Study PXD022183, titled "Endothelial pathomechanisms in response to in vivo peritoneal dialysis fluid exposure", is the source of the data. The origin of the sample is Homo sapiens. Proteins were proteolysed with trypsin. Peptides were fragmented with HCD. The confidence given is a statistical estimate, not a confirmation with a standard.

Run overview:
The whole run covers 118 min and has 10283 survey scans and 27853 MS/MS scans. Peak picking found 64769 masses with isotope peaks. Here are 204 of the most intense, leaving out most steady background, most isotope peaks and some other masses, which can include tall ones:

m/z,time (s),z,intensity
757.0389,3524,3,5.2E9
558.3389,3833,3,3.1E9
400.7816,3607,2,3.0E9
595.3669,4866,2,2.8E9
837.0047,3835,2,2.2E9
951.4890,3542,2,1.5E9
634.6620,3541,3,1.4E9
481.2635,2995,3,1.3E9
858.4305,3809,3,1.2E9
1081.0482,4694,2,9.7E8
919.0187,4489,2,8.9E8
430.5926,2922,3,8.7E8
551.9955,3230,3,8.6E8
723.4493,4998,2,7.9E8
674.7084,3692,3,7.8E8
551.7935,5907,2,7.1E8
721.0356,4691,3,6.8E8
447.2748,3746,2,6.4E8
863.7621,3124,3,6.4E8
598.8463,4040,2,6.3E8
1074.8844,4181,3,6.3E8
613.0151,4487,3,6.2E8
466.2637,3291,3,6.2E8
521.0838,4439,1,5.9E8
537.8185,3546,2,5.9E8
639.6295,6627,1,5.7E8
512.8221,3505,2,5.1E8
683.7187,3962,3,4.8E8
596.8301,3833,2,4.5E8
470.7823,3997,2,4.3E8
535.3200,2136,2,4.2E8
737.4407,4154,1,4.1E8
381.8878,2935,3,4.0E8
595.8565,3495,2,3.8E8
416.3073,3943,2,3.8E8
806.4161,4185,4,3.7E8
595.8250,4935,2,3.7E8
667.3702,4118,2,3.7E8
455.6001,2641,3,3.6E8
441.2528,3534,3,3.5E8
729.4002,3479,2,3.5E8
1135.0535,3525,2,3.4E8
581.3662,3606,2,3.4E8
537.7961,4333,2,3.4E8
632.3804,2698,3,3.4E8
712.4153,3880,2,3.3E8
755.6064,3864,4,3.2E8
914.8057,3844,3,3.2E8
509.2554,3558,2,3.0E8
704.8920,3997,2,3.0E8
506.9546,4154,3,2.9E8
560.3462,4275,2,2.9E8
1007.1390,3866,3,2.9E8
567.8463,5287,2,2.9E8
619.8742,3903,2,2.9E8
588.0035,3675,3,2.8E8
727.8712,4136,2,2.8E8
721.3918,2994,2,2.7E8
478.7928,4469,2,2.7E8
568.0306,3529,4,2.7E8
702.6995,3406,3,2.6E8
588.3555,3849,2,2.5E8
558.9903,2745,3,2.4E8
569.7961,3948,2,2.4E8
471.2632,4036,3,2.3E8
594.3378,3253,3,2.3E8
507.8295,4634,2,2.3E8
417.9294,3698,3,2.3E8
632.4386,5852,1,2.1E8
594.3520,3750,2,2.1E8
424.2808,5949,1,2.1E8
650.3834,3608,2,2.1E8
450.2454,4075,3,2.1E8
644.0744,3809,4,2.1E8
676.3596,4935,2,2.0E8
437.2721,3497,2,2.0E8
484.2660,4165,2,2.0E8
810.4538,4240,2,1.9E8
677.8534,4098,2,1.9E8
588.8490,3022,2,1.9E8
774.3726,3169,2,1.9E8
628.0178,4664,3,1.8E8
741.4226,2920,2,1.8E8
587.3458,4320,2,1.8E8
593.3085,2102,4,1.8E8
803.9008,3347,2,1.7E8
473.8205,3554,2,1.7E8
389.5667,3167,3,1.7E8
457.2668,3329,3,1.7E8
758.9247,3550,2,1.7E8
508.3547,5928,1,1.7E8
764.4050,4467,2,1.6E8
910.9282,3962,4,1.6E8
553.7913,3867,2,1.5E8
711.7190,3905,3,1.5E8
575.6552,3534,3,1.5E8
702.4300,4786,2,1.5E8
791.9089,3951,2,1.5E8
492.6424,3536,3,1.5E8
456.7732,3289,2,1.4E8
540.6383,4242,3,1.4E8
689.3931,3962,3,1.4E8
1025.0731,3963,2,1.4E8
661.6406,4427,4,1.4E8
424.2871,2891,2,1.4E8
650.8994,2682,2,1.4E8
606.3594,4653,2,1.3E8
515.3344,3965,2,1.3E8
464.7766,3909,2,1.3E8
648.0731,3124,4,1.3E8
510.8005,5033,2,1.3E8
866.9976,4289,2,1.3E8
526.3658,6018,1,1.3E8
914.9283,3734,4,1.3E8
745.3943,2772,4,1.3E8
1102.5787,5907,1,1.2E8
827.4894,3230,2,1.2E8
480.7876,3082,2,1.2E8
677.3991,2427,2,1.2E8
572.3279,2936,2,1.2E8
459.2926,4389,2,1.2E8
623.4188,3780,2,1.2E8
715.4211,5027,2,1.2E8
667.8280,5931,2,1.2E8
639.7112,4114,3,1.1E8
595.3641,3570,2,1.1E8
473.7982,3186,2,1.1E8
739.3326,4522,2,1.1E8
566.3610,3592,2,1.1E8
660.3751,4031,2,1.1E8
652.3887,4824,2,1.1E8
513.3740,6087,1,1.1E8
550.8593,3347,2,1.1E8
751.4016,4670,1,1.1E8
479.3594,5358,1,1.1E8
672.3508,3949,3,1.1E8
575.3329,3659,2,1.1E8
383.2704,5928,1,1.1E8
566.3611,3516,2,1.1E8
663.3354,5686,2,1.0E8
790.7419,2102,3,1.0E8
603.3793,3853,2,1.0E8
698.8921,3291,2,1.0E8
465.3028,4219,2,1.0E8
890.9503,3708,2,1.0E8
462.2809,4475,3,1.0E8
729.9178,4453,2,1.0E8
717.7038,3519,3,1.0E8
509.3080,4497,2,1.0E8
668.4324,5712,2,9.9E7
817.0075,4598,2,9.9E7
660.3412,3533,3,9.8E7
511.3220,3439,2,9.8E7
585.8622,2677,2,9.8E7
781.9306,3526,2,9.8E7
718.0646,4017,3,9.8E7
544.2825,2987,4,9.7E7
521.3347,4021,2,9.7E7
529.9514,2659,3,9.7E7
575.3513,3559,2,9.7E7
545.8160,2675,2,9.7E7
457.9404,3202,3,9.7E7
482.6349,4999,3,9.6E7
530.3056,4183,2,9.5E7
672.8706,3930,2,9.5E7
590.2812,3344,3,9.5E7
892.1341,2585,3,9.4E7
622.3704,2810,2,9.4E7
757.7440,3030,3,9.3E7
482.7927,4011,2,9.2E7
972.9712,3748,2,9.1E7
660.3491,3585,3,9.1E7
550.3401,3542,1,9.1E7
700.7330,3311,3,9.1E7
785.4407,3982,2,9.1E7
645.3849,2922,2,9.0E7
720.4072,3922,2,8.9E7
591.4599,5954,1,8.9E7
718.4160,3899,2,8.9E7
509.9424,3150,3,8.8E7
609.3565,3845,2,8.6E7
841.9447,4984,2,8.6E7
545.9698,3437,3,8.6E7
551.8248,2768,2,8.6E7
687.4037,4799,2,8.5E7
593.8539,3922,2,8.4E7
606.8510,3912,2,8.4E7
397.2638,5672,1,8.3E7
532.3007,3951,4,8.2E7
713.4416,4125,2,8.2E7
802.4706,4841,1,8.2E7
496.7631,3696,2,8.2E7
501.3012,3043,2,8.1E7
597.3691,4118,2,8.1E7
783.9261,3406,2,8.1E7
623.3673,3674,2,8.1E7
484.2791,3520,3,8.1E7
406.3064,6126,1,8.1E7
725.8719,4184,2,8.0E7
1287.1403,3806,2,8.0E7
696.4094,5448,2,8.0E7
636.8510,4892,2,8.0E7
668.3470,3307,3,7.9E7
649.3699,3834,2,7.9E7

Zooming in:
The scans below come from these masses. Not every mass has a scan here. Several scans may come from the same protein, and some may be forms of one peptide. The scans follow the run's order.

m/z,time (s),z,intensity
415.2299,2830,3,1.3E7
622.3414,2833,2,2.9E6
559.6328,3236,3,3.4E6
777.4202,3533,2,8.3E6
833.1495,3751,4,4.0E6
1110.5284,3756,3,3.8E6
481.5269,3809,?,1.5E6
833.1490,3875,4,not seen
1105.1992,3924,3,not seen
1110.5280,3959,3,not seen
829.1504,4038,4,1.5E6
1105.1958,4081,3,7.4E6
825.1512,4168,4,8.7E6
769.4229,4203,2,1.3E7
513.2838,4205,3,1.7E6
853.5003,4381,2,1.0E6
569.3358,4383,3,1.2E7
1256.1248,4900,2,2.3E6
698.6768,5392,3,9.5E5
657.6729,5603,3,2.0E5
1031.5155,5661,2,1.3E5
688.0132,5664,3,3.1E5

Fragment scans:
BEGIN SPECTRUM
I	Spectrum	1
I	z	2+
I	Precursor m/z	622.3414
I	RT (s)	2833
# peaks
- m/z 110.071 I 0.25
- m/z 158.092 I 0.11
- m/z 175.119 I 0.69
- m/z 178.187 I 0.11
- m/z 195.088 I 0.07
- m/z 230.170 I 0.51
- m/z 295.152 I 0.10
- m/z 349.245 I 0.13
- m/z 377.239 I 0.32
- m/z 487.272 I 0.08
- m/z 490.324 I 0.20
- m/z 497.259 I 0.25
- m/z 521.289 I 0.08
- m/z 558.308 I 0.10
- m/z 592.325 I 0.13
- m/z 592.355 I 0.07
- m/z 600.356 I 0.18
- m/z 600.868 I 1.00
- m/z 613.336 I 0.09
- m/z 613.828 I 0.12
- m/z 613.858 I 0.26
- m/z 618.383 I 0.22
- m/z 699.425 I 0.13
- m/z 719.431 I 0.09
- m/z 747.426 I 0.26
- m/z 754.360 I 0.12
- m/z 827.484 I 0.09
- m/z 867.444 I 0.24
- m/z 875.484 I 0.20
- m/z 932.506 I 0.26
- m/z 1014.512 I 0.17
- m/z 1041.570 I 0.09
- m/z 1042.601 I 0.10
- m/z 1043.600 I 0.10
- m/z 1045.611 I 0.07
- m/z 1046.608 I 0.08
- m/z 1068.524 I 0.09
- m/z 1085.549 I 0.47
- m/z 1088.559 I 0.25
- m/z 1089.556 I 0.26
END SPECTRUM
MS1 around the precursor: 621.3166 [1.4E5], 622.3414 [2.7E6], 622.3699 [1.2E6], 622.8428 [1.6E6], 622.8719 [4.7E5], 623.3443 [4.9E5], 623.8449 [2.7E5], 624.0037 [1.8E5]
Top hit: (+229.16)-FLQEQGHR
How sure: very strong, 99%
Protein: Complement component C8 gamma chain (C8G, P07360)
Ion assignments: {"175.119": "y1", "497.259": "y4", "754.360": "y6", "867.444": "y7", "377.239": "b1", "490.324": "b2", "618.383": "b3", "747.426": "b4", "875.484": "b5", "932.506": "b6", "158.092": "y1-NH3", "295.152": "y2-NH3", "349.245": "a1", "719.431": "a4", "613.336": "p-H2O++", "613.828": "p-NH3++", "195.088": "int GH", "110.071": "immonium H", "230.170": "intact tag"}

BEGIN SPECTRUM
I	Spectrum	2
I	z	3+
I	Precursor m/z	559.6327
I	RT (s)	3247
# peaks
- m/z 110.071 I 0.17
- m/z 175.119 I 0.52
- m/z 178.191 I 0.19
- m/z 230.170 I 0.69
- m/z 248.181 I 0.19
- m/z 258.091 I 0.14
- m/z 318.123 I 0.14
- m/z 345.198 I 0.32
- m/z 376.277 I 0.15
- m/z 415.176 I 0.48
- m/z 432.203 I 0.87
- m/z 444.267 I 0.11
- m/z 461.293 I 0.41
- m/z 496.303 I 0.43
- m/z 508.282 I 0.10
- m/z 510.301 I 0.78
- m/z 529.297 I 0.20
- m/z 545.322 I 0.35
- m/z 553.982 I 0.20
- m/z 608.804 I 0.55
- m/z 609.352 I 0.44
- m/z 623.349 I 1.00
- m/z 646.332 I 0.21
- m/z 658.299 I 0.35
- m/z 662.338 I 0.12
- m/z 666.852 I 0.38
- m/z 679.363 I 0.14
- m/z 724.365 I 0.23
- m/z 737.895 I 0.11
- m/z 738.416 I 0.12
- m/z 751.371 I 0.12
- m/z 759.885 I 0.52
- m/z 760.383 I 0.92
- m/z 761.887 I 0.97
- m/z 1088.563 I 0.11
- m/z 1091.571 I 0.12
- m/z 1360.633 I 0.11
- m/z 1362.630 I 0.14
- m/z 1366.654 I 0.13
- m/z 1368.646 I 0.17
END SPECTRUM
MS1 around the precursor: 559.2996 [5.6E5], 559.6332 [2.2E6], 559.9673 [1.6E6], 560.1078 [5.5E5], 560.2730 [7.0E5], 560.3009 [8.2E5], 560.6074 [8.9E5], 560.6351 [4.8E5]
Top hit: (+229.16)-DVW(+31.99)K(+229.16)PEPC(+57.02)R
How sure: strong, 90%
Protein: Collagen alpha-1(I) chain (COL1A1, P02452) (or a close relative)
Ion assignments: {"175.119": "y1", "432.203": "y3", "658.299": "y5", "508.282": "y6++", "666.852": "y8++", "345.198": "b1", "444.267": "b2", "662.338": "b3", "510.301": "b4++", "623.349": "b6++", "318.123": "y2-NH3", "415.176": "y3-NH3", "608.804": "y7-NH3++", "258.091": "int PC(+57.02)", "230.170": "intact tag"}

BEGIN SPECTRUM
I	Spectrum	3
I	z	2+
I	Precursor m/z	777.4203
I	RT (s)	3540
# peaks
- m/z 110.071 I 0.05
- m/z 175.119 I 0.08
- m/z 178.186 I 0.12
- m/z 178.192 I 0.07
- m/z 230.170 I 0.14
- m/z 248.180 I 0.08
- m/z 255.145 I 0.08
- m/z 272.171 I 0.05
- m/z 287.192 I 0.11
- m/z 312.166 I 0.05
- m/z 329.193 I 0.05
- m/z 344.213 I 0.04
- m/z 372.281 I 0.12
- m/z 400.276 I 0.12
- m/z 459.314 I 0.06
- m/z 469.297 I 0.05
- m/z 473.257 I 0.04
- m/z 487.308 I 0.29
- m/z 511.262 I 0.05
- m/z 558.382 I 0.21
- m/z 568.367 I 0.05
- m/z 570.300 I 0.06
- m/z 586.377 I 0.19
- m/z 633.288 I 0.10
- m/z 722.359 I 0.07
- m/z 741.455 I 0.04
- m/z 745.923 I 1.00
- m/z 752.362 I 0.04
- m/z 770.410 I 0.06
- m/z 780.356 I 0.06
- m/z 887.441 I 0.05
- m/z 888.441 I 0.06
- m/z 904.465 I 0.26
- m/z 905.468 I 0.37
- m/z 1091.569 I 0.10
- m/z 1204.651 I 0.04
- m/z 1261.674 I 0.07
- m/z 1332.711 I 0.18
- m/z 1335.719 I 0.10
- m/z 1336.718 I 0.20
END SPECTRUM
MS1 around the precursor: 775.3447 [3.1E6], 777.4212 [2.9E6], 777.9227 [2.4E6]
Top hit: (+229.16)-GISVP(+15.99)GPMGPSGPR
How sure: moderate, 80%
Alternatives: (+229.16)-GISVPGPM(+15.99)GPSGPR [very weak, 15%]; (+229.16)-GISVPGP(+15.99)MGPSGPR [very weak, 5%]
Same sequence; the site is what is uncertain.
Protein: Collagen alpha-1(I) chain (COL1A1, P02452)
Ion assignments, taking the likeliest candidate: {"175.119": "y1", "272.171": "y2", "329.193": "y3", "570.300": "y6", "287.192": "b1", "400.276": "b2", "487.308": "b3", "586.377": "b4", "255.145": "y2-NH3", "312.166": "y3-NH3", "469.297": "b3-H2O", "568.367": "b4-H2O", "372.281": "a2", "459.314": "a3", "558.382": "a4", "230.170": "intact tag"}

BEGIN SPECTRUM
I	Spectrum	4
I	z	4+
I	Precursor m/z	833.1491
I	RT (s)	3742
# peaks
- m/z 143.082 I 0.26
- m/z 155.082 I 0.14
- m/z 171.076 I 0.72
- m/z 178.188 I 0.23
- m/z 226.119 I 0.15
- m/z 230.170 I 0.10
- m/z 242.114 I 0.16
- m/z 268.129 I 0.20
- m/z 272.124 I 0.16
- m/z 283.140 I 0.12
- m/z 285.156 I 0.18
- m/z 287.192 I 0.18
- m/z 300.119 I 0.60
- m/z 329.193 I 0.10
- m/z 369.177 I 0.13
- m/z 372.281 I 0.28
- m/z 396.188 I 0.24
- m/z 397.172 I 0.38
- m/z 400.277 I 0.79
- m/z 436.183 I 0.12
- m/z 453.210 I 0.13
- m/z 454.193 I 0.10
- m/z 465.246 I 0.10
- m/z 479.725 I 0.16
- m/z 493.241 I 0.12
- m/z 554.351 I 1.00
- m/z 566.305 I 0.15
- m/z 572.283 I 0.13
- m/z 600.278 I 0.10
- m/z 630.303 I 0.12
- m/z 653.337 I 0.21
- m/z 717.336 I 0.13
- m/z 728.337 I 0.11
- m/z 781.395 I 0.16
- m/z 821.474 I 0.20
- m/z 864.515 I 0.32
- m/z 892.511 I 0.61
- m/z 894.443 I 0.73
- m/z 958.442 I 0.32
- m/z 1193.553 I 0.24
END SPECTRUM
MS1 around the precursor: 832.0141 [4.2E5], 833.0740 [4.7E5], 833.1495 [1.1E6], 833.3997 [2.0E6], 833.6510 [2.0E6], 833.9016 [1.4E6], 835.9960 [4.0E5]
Top hit: (+229.16)-GLPGPP(+15.99)GAP(+15.99)GPQGFQGPP(+15.99)GEP(+15.99)GEP(+15.99)GASGPM(+15.99)GPR
How sure: very weak, 30%
Protein: Collagen alpha-1(I) chain (COL1A1, P02452), if the peptide is right
Ion assignments: {"329.193": "y3", "630.303": "y6", "717.336": "y7", "958.442": "y10", "479.725": "y10++", "287.192": "b1", "400.277": "b2", "554.351": "b4", "821.474": "b7", "892.511": "b8", "566.305": "y6-CH4SO", "653.337": "y7-CH4SO", "781.395": "y9-CH4SO", "894.443": "y10-CH4SO", "1193.553": "y13-CH4SO", "372.281": "a2", "864.515": "a8", "242.114": "int P(+15.99)GA", "268.129": "int GPP(+15.99)", "283.140": "int GPQ", "300.119": "int P(+15.99)GE", "396.188": "int P(+15.99)GPQ", "397.172": "int PP(+15.99)GE", "453.210": "int P(+15.99)GPQG", "493.241": "int PGPP(+15.99)GA", "600.278": "int P(+15.99)GPQGF", "230.170": "intact tag"}

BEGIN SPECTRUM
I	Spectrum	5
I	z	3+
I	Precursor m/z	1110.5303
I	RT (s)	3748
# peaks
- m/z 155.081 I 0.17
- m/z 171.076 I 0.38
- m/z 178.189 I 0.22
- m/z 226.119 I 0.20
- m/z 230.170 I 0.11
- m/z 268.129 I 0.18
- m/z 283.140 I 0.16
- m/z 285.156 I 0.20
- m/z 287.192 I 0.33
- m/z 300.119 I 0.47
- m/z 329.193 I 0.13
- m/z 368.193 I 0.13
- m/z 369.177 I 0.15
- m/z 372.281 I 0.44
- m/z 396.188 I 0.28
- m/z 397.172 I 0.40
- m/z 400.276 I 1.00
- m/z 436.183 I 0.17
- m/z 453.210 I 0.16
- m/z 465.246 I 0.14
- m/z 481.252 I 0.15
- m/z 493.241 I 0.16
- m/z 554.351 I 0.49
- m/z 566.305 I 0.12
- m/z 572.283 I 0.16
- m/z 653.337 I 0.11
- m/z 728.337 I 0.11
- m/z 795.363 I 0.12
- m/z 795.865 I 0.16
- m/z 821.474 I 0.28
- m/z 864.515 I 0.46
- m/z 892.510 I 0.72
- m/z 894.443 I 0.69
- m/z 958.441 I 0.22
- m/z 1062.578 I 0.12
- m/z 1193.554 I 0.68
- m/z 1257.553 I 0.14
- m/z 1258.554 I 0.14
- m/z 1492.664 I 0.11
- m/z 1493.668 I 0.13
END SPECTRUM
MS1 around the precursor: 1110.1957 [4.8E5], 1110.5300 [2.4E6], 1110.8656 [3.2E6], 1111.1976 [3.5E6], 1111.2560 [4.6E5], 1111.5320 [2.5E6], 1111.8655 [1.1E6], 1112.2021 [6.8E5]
Top hit: (+229.16)-GLPGPP(+15.99)GAP(+15.99)GPQGFQGPP(+15.99)GEP(+15.99)GEP(+15.99)GASGPM(+15.99)GPR
How sure: very weak, 35%
Protein: Collagen alpha-1(I) chain (COL1A1, P02452), if the peptide is right
Ion assignments: {"329.193": "y3", "958.441": "y10", "1257.553": "y13", "287.192": "b1", "400.276": "b2", "554.351": "b4", "821.474": "b7", "892.510": "b8", "1062.578": "b10", "566.305": "y6-CH4SO", "653.337": "y7-CH4SO", "894.443": "y10-CH4SO", "1193.554": "y13-CH4SO", "1492.664": "y16-CH4SO", "372.281": "a2", "864.515": "a8", "268.129": "int GPP(+15.99)", "283.140": "int GPQ", "300.119": "int P(+15.99)GE", "396.188": "int P(+15.99)GPQ", "397.172": "int PP(+15.99)GE", "453.210": "int P(+15.99)GPQG", "493.241": "int PGPP(+15.99)GA", "230.170": "intact tag", "1258.554": "y13 isotope", "1493.668": "y16-CH4SO isotope"}

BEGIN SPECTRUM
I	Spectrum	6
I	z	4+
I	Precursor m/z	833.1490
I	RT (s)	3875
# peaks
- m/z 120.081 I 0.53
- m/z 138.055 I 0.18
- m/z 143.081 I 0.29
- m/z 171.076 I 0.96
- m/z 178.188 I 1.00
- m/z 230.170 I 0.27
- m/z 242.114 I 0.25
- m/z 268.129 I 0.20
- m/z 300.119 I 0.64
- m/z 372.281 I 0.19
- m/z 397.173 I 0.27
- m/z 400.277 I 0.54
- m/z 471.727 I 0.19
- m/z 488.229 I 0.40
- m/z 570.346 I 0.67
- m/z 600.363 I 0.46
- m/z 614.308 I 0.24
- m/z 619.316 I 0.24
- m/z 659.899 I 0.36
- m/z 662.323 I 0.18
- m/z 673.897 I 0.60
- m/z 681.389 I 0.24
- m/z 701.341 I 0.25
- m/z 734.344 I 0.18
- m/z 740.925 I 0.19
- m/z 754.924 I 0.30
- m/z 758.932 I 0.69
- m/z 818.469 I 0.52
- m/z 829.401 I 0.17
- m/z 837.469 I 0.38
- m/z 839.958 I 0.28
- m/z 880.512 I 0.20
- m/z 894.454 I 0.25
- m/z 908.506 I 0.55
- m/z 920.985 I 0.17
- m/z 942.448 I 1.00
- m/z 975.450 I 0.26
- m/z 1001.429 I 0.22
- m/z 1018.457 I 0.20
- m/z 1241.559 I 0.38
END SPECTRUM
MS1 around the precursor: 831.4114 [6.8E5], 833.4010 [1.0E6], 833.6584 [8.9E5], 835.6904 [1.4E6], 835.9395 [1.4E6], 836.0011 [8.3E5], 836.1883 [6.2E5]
Top hit: (+229.16)-GLP(+15.99)GP(+15.99)PGAP(+15.99)GPQGFQGPP(+15.99)GEP(+15.99)GEP(+15.99)GASGPMGPR
How sure: very weak, 20%
Alternatives: (+229.16)-GLP(+15.99)GPP(+15.99)GAP(+15.99)GP(+15.99)QGFQGPPGEP(+15.99)GEP(+15.99)GASGPMGPR [very weak, 15%]
Same sequence; the site is what is uncertain.
Protein: Collagen alpha-1(I) chain (COL1A1, P02452), if the peptide is right
Ion assignments, taking the likeliest candidate: {"614.308": "y6", "701.341": "y7", "829.401": "y9", "942.448": "y10", "471.727": "y10++", "1241.559": "y13", "400.277": "b2", "570.346": "b4", "837.469": "b7", "908.506": "b8", "372.281": "a2", "880.512": "a8", "242.114": "int GAP(+15.99)", "268.129": "int GP(+15.99)P", "300.119": "int P(+15.99)GE", "397.173": "int PP(+15.99)GE", "120.081": "immonium F", "230.170": "intact tag"}

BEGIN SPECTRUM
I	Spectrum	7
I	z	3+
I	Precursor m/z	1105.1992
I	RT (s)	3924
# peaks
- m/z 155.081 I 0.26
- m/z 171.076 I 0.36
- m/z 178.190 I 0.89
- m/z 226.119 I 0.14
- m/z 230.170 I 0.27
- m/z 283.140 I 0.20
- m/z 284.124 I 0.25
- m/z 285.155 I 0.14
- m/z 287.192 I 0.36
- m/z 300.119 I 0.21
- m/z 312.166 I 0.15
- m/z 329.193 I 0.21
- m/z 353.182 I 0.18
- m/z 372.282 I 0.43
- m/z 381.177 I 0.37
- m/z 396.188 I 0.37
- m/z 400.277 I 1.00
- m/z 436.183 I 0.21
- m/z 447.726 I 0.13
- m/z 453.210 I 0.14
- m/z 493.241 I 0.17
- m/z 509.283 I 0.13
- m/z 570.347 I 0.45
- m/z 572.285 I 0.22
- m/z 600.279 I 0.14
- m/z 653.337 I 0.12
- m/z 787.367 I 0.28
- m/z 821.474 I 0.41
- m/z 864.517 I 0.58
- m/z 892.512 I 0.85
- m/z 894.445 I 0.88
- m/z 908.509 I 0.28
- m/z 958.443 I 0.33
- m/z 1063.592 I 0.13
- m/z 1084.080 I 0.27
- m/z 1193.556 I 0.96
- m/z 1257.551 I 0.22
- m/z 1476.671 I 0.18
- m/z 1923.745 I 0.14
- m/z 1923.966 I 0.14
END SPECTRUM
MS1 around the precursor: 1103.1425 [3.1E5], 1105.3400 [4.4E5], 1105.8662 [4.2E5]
Top hit: (+229.16)-GLP(+15.99)GPPGAP(+15.99)GPQGFQGPPGEP(+15.99)GEP(+15.99)GASGPM(+15.99)GPR
How sure: very weak, 15%
Alternatives: (+229.16)-GLP(+15.99)GPPGAPGPQGFQGPP(+15.99)GEP(+15.99)GEP(+15.99)GASGPM(+15.99)GPR [very weak, 10%]; (+229.16)-GLP(+15.99)GPPGAP(+15.99)GPQGFQGPPGEP(+15.99)GEP(+15.99)GASGP(+15.99)MGPR [very weak, 10%]
Same sequence; the site is what is uncertain.
Protein: Collagen alpha-1(I) chain (COL1A1, P02452), if the peptide is right
Ion assignments, taking the likeliest candidate: {"329.193": "y3", "958.443": "y10", "1257.551": "y13", "287.192": "b1", "400.277": "b2", "570.347": "b4", "821.474": "b7", "892.512": "b8", "312.166": "y3-NH3", "509.283": "y5-CH4SO", "653.337": "y7-CH4SO", "894.445": "y10-CH4SO", "1193.556": "y13-CH4SO", "1476.671": "y16-CH4SO", "372.282": "a2", "864.517": "a8", "226.119": "int PGA", "283.140": "int GPQ", "284.124": "int PGE", "300.119": "int GEP(+15.99)", "381.177": "int PPGE", "396.188": "int P(+15.99)GPQ", "453.210": "int P(+15.99)GPQG", "493.241": "int P(+15.99)GPPGA", "600.279": "int P(+15.99)GPQGF", "230.170": "intact tag"}

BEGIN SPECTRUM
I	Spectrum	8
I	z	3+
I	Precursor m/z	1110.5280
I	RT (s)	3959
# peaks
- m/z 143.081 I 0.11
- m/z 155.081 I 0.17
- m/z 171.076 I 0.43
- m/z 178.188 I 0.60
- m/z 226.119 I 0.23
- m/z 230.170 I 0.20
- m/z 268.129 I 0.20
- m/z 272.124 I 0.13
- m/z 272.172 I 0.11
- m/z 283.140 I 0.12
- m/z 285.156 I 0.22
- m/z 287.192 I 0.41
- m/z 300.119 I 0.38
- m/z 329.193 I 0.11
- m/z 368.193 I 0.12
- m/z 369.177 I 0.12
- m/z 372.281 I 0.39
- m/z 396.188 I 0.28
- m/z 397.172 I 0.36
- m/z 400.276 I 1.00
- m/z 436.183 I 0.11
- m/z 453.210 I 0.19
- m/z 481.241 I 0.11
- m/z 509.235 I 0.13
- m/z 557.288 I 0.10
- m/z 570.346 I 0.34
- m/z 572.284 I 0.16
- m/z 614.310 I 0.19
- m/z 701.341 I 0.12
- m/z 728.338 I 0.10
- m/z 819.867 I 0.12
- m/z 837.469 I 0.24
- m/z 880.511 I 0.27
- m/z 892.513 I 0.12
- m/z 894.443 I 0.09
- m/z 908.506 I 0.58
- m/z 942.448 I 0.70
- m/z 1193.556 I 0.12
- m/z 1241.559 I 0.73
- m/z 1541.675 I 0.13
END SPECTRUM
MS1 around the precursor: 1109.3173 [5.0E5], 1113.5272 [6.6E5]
Top hit: (+229.16)-GLP(+15.99)GPP(+15.99)GAP(+15.99)GPQGFQGPP(+15.99)GEP(+15.99)GEP(+15.99)GASGPMGPR
How sure: very weak, 35%
Protein: Collagen alpha-1(I) chain (COL1A1, P02452), if the peptide is right
Ion assignments: {"272.172": "y2", "329.193": "y3", "557.288": "y5", "614.310": "y6", "701.341": "y7", "942.448": "y10", "1241.559": "y13", "287.192": "b1", "400.276": "b2", "570.346": "b4", "837.469": "b7", "908.506": "b8", "372.281": "a2", "880.511": "a8", "143.081": "int P(+15.99)G-CO", "155.081": "int GP", "171.076": "int P(+15.99)G", "226.119": "int PQ", "268.129": "int P(+15.99)GP", "283.140": "int GPQ", "300.119": "int P(+15.99)GE", "396.188": "int P(+15.99)GPQ", "397.172": "int PP(+15.99)GE", "453.210": "int P(+15.99)GPQG", "509.235": "int P(+15.99)GPP(+15.99)GA", "230.170": "intact tag"}

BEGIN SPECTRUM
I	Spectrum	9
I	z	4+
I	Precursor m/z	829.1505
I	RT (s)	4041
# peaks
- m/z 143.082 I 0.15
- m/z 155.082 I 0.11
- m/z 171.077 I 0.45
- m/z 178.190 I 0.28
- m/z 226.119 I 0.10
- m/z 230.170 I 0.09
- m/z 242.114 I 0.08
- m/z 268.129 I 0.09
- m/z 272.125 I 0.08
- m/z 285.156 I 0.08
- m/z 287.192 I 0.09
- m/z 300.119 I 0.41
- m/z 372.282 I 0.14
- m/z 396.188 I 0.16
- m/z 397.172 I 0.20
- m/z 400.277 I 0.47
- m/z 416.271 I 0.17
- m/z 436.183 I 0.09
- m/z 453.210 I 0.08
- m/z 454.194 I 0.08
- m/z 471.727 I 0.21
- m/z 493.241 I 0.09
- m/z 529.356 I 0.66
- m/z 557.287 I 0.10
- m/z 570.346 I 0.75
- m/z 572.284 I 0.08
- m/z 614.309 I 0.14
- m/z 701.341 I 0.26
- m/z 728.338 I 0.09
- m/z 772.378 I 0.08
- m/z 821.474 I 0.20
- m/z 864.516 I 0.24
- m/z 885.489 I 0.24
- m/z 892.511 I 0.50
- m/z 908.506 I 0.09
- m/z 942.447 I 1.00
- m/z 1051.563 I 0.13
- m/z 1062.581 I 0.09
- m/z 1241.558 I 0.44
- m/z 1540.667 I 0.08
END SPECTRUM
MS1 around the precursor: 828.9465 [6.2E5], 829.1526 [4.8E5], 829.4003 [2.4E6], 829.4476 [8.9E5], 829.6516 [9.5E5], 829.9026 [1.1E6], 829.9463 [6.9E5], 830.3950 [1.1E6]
Top hit: (+229.16)-GLP(+15.99)GPPGAP(+15.99)GPQGFQGPP(+15.99)GEP(+15.99)GEP(+15.99)GASGPMGPR
How sure: very weak, 35%
Protein: Collagen alpha-1(I) chain (COL1A1, P02452), if the peptide is right
Ion assignments: {"557.287": "y5", "614.309": "y6", "701.341": "y7", "772.378": "y8", "942.447": "y10", "471.727": "y10++", "1241.558": "y13", "1540.667": "y16", "287.192": "b1", "400.277": "b2", "570.346": "b4", "821.474": "b7", "892.511": "b8", "1062.581": "b10", "372.282": "a2", "864.516": "a8", "143.082": "int P(+15.99)G-CO", "155.082": "int GP", "171.077": "int P(+15.99)G", "226.119": "int PQ", "242.114": "int GAP(+15.99)", "268.129": "int P(+15.99)GP", "300.119": "int P(+15.99)GE", "396.188": "int P(+15.99)GPQ", "397.172": "int PP(+15.99)GE", "453.210": "int P(+15.99)GPQG", "493.241": "int P(+15.99)GPPGA", "230.170": "intact tag"}

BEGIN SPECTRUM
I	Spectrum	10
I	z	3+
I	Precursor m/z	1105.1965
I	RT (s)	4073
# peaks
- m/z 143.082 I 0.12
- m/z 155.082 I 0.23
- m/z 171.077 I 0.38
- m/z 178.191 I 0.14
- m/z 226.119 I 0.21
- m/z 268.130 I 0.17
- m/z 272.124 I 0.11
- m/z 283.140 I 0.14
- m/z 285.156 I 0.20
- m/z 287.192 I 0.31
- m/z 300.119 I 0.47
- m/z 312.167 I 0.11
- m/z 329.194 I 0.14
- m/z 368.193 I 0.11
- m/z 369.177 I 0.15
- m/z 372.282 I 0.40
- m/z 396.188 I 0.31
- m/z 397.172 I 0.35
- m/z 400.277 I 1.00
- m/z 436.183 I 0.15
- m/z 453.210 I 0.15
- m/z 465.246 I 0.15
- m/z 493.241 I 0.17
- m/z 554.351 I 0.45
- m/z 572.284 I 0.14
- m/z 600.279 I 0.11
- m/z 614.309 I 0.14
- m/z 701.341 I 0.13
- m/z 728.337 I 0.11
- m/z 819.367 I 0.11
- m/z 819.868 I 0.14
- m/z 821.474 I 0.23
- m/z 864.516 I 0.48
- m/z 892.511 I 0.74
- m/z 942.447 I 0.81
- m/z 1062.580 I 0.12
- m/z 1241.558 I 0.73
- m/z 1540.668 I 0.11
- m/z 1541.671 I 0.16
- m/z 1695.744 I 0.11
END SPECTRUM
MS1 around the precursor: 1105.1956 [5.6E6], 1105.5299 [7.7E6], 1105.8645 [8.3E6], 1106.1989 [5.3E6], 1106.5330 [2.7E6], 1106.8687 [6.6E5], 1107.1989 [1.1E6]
Top hit: (+229.16)-GLPGPP(+15.99)GAP(+15.99)GPQGFQGPP(+15.99)GEP(+15.99)GEP(+15.99)GASGPMGPR
How sure: very weak, 35%
Protein: Collagen alpha-1(I) chain (COL1A1, P02452), if the peptide is right
Ion assignments: {"329.194": "y3", "614.309": "y6", "701.341": "y7", "942.447": "y10", "1241.558": "y13", "1540.668": "y16", "819.367": "y17++", "287.192": "b1", "400.277": "b2", "554.351": "b4", "821.474": "b7", "892.511": "b8", "1062.580": "b10", "312.167": "y3-NH3", "372.282": "a2", "864.516": "a8", "143.082": "int P(+15.99)G-CO", "155.082": "int PG", "171.077": "int P(+15.99)G", "226.119": "int PQ", "268.130": "int GPP(+15.99)", "283.140": "int GPQ", "300.119": "int P(+15.99)GE", "396.188": "int P(+15.99)GPQ", "397.172": "int PP(+15.99)GE", "453.210": "int P(+15.99)GPQG", "493.241": "int PGPP(+15.99)GA", "600.279": "int P(+15.99)GPQGF", "819.868": "y17++ isotope", "1541.671": "y16 isotope"}

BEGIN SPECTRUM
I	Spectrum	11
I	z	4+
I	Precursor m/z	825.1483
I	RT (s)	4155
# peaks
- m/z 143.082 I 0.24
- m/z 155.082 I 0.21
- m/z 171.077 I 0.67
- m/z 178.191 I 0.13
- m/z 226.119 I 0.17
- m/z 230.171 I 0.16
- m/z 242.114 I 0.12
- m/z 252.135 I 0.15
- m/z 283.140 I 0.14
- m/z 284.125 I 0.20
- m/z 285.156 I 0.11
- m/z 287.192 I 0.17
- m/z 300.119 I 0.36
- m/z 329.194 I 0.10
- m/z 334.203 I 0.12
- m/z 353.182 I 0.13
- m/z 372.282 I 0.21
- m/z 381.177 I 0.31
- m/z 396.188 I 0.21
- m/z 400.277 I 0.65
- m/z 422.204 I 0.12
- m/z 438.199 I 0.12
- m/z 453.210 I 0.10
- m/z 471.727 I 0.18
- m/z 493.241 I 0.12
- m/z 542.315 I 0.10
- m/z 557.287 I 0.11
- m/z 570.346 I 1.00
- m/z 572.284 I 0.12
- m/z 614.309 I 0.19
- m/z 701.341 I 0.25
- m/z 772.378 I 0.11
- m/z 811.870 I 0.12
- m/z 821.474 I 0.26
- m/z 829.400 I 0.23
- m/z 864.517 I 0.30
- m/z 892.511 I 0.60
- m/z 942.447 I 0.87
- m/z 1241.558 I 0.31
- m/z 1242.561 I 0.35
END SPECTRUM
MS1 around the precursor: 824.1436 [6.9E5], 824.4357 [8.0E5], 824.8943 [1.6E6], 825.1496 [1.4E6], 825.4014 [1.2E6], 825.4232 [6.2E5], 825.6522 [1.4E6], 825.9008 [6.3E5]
Top hit: (+229.16)-GLP(+15.99)GPPGAP(+15.99)GPQGFQGPPGEP(+15.99)GEP(+15.99)GASGPMGPR
How sure: very weak, 20%
Alternatives: (+229.16)-GLP(+15.99)GPPGAPGPQGFQGPP(+15.99)GEP(+15.99)GEP(+15.99)GASGPMGPR [very weak, 15%]
Same sequence; the site is what is uncertain.
Protein: Collagen alpha-1(I) chain (COL1A1, P02452), if the peptide is right
Ion assignments, taking the likeliest candidate: {"329.194": "y3", "557.287": "y5", "614.309": "y6", "701.341": "y7", "772.378": "y8", "829.400": "y9", "942.447": "y10", "471.727": "y10++", "1241.558": "y13", "287.192": "b1", "400.277": "b2", "570.346": "b4", "821.474": "b7", "892.511": "b8", "372.282": "a2", "864.517": "a8", "143.082": "int P(+15.99)G-CO", "155.082": "int GP", "171.077": "int P(+15.99)G", "226.119": "int PQ", "242.114": "int GAP(+15.99)", "252.135": "int GPP", "283.140": "int GPQ", "284.125": "int PGE", "300.119": "int GEP(+15.99)", "381.177": "int PPGE", "396.188": "int P(+15.99)GPQ", "422.204": "int P(+15.99)GPPG", "453.210": "int P(+15.99)GPQG", "493.241": "int P(+15.99)GPPGA", "230.171": "intact tag", "1242.561": "y13 isotope"}

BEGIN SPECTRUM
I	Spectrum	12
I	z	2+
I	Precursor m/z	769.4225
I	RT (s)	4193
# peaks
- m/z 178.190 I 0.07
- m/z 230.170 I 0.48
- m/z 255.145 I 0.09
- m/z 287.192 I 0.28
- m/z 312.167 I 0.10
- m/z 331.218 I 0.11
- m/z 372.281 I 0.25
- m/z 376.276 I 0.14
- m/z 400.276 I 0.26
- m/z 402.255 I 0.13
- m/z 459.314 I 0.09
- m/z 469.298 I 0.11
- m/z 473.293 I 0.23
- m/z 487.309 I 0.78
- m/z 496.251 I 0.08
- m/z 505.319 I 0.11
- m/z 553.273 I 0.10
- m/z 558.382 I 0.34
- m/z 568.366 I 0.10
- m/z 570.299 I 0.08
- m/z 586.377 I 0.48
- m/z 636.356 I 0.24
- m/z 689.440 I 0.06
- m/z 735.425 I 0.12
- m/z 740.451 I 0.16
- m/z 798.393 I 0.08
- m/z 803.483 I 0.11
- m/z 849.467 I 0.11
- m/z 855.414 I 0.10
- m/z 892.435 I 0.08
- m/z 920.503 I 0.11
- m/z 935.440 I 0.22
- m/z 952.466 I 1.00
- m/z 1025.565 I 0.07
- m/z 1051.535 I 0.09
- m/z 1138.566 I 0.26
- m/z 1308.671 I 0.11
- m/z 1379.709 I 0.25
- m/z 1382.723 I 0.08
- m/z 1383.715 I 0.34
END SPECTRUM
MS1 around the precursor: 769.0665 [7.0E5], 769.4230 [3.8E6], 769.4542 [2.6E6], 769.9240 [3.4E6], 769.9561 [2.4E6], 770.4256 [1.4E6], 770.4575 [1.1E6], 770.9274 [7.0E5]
Top hit: (+229.16)-GISVPGPMGPSGPR
How sure: very strong, 99%
Protein: Collagen alpha-1(I) chain (COL1A1, P02452)
Ion assignments: {"570.299": "y6", "798.393": "y8", "855.414": "y9", "952.466": "y10", "1051.535": "y11", "1138.566": "y12", "287.192": "b1", "400.276": "b2", "487.309": "b3", "586.377": "b4", "740.451": "b6", "1025.565": "b9", "255.145": "y2-NH3", "312.167": "y3-NH3", "496.251": "y5-NH3", "553.273": "y6-NH3", "935.440": "y10-NH3", "469.298": "b3-H2O", "568.366": "b4-H2O", "372.281": "a2", "459.314": "a3", "558.382": "a4", "230.170": "intact tag"}

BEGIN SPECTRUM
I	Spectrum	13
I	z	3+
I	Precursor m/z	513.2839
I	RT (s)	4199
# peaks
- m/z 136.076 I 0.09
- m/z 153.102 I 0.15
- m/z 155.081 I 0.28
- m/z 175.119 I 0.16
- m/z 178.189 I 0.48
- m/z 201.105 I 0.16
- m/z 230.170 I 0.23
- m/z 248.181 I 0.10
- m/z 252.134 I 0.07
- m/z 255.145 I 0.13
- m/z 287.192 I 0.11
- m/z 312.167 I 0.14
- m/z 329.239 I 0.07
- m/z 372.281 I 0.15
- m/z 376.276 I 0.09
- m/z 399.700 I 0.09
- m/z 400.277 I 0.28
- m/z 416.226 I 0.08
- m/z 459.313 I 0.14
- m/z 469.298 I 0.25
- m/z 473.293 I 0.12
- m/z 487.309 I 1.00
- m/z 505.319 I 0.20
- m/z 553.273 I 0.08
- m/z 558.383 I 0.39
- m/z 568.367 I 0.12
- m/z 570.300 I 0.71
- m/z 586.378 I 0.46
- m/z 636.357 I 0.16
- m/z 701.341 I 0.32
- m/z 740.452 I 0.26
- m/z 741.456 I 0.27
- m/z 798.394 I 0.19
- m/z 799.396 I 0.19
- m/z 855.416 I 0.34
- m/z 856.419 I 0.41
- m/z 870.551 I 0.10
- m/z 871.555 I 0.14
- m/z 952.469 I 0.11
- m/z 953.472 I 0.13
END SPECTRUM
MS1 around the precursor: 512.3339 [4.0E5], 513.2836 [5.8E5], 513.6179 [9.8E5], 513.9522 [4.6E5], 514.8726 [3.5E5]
Same neutral mass as scan 12, in a different charge state and at about the same time. Shared peaks include scan 12's b2, b3, b4, b6, y6, y8, y9 and y10.
Top hit: (+229.16)-GISVPGPMGPSGPR
How sure: very strong, 99%
Protein: Collagen alpha-1(I) chain (COL1A1, P02452)
Ion assignments: {"175.119": "y1", "416.226": "y4", "570.300": "y6", "701.341": "y7", "798.394": "y8", "399.700": "y8++", "855.416": "y9", "952.469": "y10", "287.192": "b1", "400.277": "b2", "487.309": "b3", "586.378": "b4", "740.452": "b6", "255.145": "y2-NH3", "312.167": "y3-NH3", "553.273": "y6-NH3", "469.298": "b3-H2O", "568.367": "b4-H2O", "372.281": "a2", "459.313": "a3", "558.383": "a4", "155.081": "int PG", "252.134": "int PGP", "230.170": "intact tag", "799.396": "y8 isotope"}

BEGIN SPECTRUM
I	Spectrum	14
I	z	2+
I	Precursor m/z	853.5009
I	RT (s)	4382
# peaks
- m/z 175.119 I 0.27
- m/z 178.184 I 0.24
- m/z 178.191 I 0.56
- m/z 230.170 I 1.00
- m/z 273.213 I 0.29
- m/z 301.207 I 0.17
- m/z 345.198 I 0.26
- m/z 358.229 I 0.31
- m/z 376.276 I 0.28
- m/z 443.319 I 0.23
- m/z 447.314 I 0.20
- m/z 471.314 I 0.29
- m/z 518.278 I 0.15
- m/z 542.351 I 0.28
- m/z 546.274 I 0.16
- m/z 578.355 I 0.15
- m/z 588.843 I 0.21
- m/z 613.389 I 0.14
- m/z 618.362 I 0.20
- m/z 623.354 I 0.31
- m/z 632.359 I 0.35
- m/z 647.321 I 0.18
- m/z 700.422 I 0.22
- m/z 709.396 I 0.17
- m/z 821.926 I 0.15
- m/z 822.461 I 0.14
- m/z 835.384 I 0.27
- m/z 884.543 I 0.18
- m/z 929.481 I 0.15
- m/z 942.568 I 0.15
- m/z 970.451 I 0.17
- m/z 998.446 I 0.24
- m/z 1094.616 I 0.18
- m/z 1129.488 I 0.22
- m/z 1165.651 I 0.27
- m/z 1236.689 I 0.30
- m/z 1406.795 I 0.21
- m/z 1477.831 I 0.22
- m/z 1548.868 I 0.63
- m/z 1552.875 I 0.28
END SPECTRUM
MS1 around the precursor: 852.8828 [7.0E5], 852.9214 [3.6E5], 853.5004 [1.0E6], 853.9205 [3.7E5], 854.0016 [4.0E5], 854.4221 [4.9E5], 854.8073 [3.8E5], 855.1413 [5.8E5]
Top hit: (+229.16)-AGLAASLAGPHSIVGR
How sure: very strong, 99%
Protein: Extracellular superoxide dismutase [Cu-Zn] (SOD3, P08294)
Ion assignments: {"175.119": "y1", "822.461": "y8", "301.207": "b1", "358.229": "b2", "471.314": "b3", "542.351": "b4", "613.389": "b5", "700.422": "b6", "884.543": "b8", "273.213": "a1", "443.319": "a3", "230.170": "intact tag"}
Further peaks fit a co-eluting peptide: (+229.16)-DNSTMGYMMAK(+229.16), 2+, precursor 853.92. Ions: y1 376.276, y2 447.314, b3 546.274, y3 578.355, b4 647.321, y4 709.396, b6 835.384, y6 929.481, b7 998.446, b8 1129.488

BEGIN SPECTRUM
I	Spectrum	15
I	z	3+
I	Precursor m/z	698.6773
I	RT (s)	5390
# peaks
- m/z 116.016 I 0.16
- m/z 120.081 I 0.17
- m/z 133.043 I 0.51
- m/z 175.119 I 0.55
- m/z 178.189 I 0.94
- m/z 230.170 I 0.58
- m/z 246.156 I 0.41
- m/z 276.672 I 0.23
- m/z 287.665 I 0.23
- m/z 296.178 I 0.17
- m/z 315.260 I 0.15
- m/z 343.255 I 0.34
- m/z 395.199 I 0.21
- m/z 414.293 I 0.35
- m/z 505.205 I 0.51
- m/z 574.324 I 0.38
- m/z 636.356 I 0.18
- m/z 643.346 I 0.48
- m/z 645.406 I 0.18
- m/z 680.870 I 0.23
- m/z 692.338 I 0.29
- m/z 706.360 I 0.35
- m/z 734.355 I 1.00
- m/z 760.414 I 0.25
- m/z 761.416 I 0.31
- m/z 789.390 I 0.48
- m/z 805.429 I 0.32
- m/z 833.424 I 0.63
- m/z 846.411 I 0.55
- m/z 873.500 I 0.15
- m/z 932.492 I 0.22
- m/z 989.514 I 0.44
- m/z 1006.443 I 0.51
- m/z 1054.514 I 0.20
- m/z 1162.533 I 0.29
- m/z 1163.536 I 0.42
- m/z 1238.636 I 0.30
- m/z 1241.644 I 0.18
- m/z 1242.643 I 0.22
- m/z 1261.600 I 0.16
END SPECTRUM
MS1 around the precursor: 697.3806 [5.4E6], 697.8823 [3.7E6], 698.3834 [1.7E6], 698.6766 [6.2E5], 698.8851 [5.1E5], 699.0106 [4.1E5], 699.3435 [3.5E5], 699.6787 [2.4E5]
Top hit: (+229.16)-LAC(+57.02)C(+57.02)VVGVC(+57.02)GPGLW(+31.99)ER
How sure: strong, 85%
Protein: Extracellular superoxide dismutase [Cu-Zn] (SOD3, P08294)
Ion assignments: {"175.119": "y1", "692.338": "y5", "789.390": "y6", "395.199": "y6++", "846.411": "y7", "1006.443": "y8", "1162.533": "y10", "1261.600": "y11", "343.255": "b1", "414.293": "b2", "574.324": "b3", "734.355": "b4", "833.424": "b5", "932.492": "b6", "989.514": "b7", "505.205": "y3-NH3", "315.260": "a1", "706.360": "a4", "805.429": "a5", "133.043": "immonium C(cam)", "230.170": "intact tag", "1163.536": "y10 isotope"}

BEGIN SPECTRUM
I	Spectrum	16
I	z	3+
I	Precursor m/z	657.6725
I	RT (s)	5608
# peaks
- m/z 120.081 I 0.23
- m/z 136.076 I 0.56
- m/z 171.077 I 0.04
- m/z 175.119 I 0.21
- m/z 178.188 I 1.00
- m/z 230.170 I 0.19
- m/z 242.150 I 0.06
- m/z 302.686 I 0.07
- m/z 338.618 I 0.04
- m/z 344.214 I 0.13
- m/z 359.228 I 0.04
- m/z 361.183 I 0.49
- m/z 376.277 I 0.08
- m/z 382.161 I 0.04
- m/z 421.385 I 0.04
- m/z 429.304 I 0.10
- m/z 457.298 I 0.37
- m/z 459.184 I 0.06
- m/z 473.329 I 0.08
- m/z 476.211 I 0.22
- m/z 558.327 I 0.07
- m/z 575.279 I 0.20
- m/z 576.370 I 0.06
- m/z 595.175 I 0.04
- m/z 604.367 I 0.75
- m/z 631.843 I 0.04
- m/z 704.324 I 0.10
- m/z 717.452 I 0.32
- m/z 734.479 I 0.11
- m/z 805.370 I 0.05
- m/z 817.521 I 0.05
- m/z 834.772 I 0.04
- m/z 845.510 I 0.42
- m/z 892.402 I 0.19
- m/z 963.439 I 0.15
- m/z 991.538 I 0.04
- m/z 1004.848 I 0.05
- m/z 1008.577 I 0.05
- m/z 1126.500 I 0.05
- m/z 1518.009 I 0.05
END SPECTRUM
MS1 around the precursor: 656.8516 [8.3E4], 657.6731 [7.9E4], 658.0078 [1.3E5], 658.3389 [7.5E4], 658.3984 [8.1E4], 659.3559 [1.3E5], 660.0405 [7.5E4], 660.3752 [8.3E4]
Top hit: (+229.16)-NIFLQYASTEVDGER
How sure: very strong, 99%
Protein: Electrogenic aspartate/glutamate antiporter SLC25A12, mitochondrial (SLC25A12, O75746)
Ion assignments: {"175.119": "y1", "361.183": "y3", "476.211": "y4", "575.279": "y5", "704.324": "y6", "805.370": "y7", "892.402": "y8", "963.439": "y9", "1126.500": "y10", "344.214": "b1", "457.298": "b2", "604.367": "b3", "717.452": "b4", "845.510": "b5", "1008.577": "b6", "459.184": "y4-NH3", "991.538": "b6-NH3", "429.304": "a2", "576.370": "a3", "242.150": "int LQ", "120.081": "immonium F", "136.076": "immonium Y", "230.170": "intact tag"}

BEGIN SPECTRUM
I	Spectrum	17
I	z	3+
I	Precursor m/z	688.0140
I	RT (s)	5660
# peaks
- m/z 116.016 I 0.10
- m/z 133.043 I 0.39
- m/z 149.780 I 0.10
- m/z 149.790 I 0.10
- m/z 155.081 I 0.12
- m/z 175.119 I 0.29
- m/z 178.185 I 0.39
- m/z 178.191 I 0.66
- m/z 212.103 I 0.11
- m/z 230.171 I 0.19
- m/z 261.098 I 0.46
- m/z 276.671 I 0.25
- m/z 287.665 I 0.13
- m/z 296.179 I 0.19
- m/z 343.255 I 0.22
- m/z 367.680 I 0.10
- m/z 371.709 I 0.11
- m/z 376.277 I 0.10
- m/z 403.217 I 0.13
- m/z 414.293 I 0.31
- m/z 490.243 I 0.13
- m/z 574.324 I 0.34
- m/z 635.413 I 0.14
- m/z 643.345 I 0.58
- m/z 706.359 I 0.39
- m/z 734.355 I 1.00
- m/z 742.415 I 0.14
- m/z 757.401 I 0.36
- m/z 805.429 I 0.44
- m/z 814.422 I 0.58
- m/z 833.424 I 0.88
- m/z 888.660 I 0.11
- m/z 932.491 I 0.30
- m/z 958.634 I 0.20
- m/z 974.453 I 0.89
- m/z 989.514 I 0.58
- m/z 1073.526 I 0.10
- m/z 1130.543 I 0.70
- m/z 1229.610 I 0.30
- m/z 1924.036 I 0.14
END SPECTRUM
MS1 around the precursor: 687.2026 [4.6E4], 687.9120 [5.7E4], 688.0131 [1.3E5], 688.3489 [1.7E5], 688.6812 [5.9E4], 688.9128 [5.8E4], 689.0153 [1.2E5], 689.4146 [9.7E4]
Relative to scan 15, the neutral mass is about 31.99 Da lighter. The peaks in common include that scan's b1, b2, b3, b4, b5, b6, b7 and y1. Shifted by that mass: scan 15's y6 to 757.401, y7 to 814.422, y8 to 974.453, y10 to 1130.543, y11 to 1229.610.
Top hit: (+229.16)-LAC(+57.02)C(+57.02)VVGVC(+57.02)GPGLWER
How sure: very strong, 99%
Protein: Extracellular superoxide dismutase [Cu-Zn] (SOD3, P08294)
Ion assignments: {"175.119": "y1", "490.243": "y3", "757.401": "y6", "814.422": "y7", "974.453": "y8", "1073.526": "y9", "1130.543": "y10", "1229.610": "y11", "343.255": "b1", "414.293": "b2", "574.324": "b3", "734.355": "b4", "833.424": "b5", "932.491": "b6", "989.514": "b7", "706.359": "a4", "805.429": "a5", "155.081": "int GP", "212.103": "int GPG", "133.043": "immonium C(cam)", "230.171": "intact tag"}

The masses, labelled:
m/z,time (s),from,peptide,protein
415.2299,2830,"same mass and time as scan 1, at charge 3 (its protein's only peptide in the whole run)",(+229.16)-FLQEQGHR,C8G (rests on one peptide)
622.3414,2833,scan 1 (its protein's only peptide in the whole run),(+229.16)-FLQEQGHR,C8G (rests on one peptide)
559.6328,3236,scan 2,(+229.16)-DVW(+31.99)K(+229.16)PEPC(+57.02)R,COL1A1 (or a close relative)
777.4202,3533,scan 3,(+229.16)-GISVP(+15.99)GPMGPSGPR (site uncertain),COL1A1
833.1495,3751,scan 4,(+229.16)-GLPGPP(+15.99)GAP(+15.99)GPQGFQGPP(+15.99)GEP(+15.99)GEP(+15.99)GASGPM(+15.99)GPR (only a guess),"COL1A1, if the peptide is right"
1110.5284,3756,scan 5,(+229.16)-GLPGPP(+15.99)GAP(+15.99)GPQGFQGPP(+15.99)GEP(+15.99)GEP(+15.99)GASGPM(+15.99)GPR (only a guess),"COL1A1, if the peptide is right"
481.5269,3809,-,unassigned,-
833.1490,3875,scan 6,(+229.16)-GLP(+15.99)GP(+15.99)PGAP(+15.99)GPQGFQGPP(+15.99)GEP(+15.99)GEP(+15.99)GASGPMGPR (only a guess),"COL1A1, if the peptide is right"
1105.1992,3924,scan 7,(+229.16)-GLP(+15.99)GPPGAP(+15.99)GPQGFQGPPGEP(+15.99)GEP(+15.99)GASGPM(+15.99)GPR (only a guess),"COL1A1, if the peptide is right"
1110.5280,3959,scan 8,(+229.16)-GLP(+15.99)GPP(+15.99)GAP(+15.99)GPQGFQGPP(+15.99)GEP(+15.99)GEP(+15.99)GASGPMGPR (only a guess),"COL1A1, if the peptide is right"
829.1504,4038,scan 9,(+229.16)-GLP(+15.99)GPPGAP(+15.99)GPQGFQGPP(+15.99)GEP(+15.99)GEP(+15.99)GASGPMGPR (only a guess),"COL1A1, if the peptide is right"
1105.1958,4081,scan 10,(+229.16)-GLPGPP(+15.99)GAP(+15.99)GPQGFQGPP(+15.99)GEP(+15.99)GEP(+15.99)GASGPMGPR (only a guess),"COL1A1, if the peptide is right"
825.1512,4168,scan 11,(+229.16)-GLP(+15.99)GPPGAP(+15.99)GPQGFQGPPGEP(+15.99)GEP(+15.99)GASGPMGPR (only a guess),"COL1A1, if the peptide is right"
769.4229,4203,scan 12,(+229.16)-GISVPGPMGPSGPR,COL1A1
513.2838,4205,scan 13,(+229.16)-GISVPGPMGPSGPR,COL1A1
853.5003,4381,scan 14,(+229.16)-AGLAASLAGPHSIVGR,SOD3
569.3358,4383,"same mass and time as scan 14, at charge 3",(+229.16)-AGLAASLAGPHSIVGR,SOD3
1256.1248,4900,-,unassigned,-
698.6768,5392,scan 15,(+229.16)-LAC(+57.02)C(+57.02)VVGVC(+57.02)GPGLW(+31.99)ER,SOD3
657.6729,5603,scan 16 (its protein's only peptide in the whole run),(+229.16)-NIFLQYASTEVDGER,SLC25A12 (rests on one peptide)
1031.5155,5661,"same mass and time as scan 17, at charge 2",(+229.16)-LAC(+57.02)C(+57.02)VVGVC(+57.02)GPGLWER,SOD3
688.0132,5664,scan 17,(+229.16)-LAC(+57.02)C(+57.02)VVGVC(+57.02)GPGLWER,SOD3

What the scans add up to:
- Scans 2, 3, 12 and 13: 2 peptides of Collagen alpha-1(I) chain (COL1A1, P02452). These scans cover residues 51-59 and 174-187 of its 1464 residues. 1 of the peptides could also come from a close relative. Scans 4, 5, 6, 7, 8, 9, 10 and 11 may belong here too.
- Scans 14, 15 and 17: 2 peptides of Extracellular superoxide dismutase [Cu-Zn] (SOD3, P08294). These scans cover residues 161-176 and 205-220 of its 240 residues.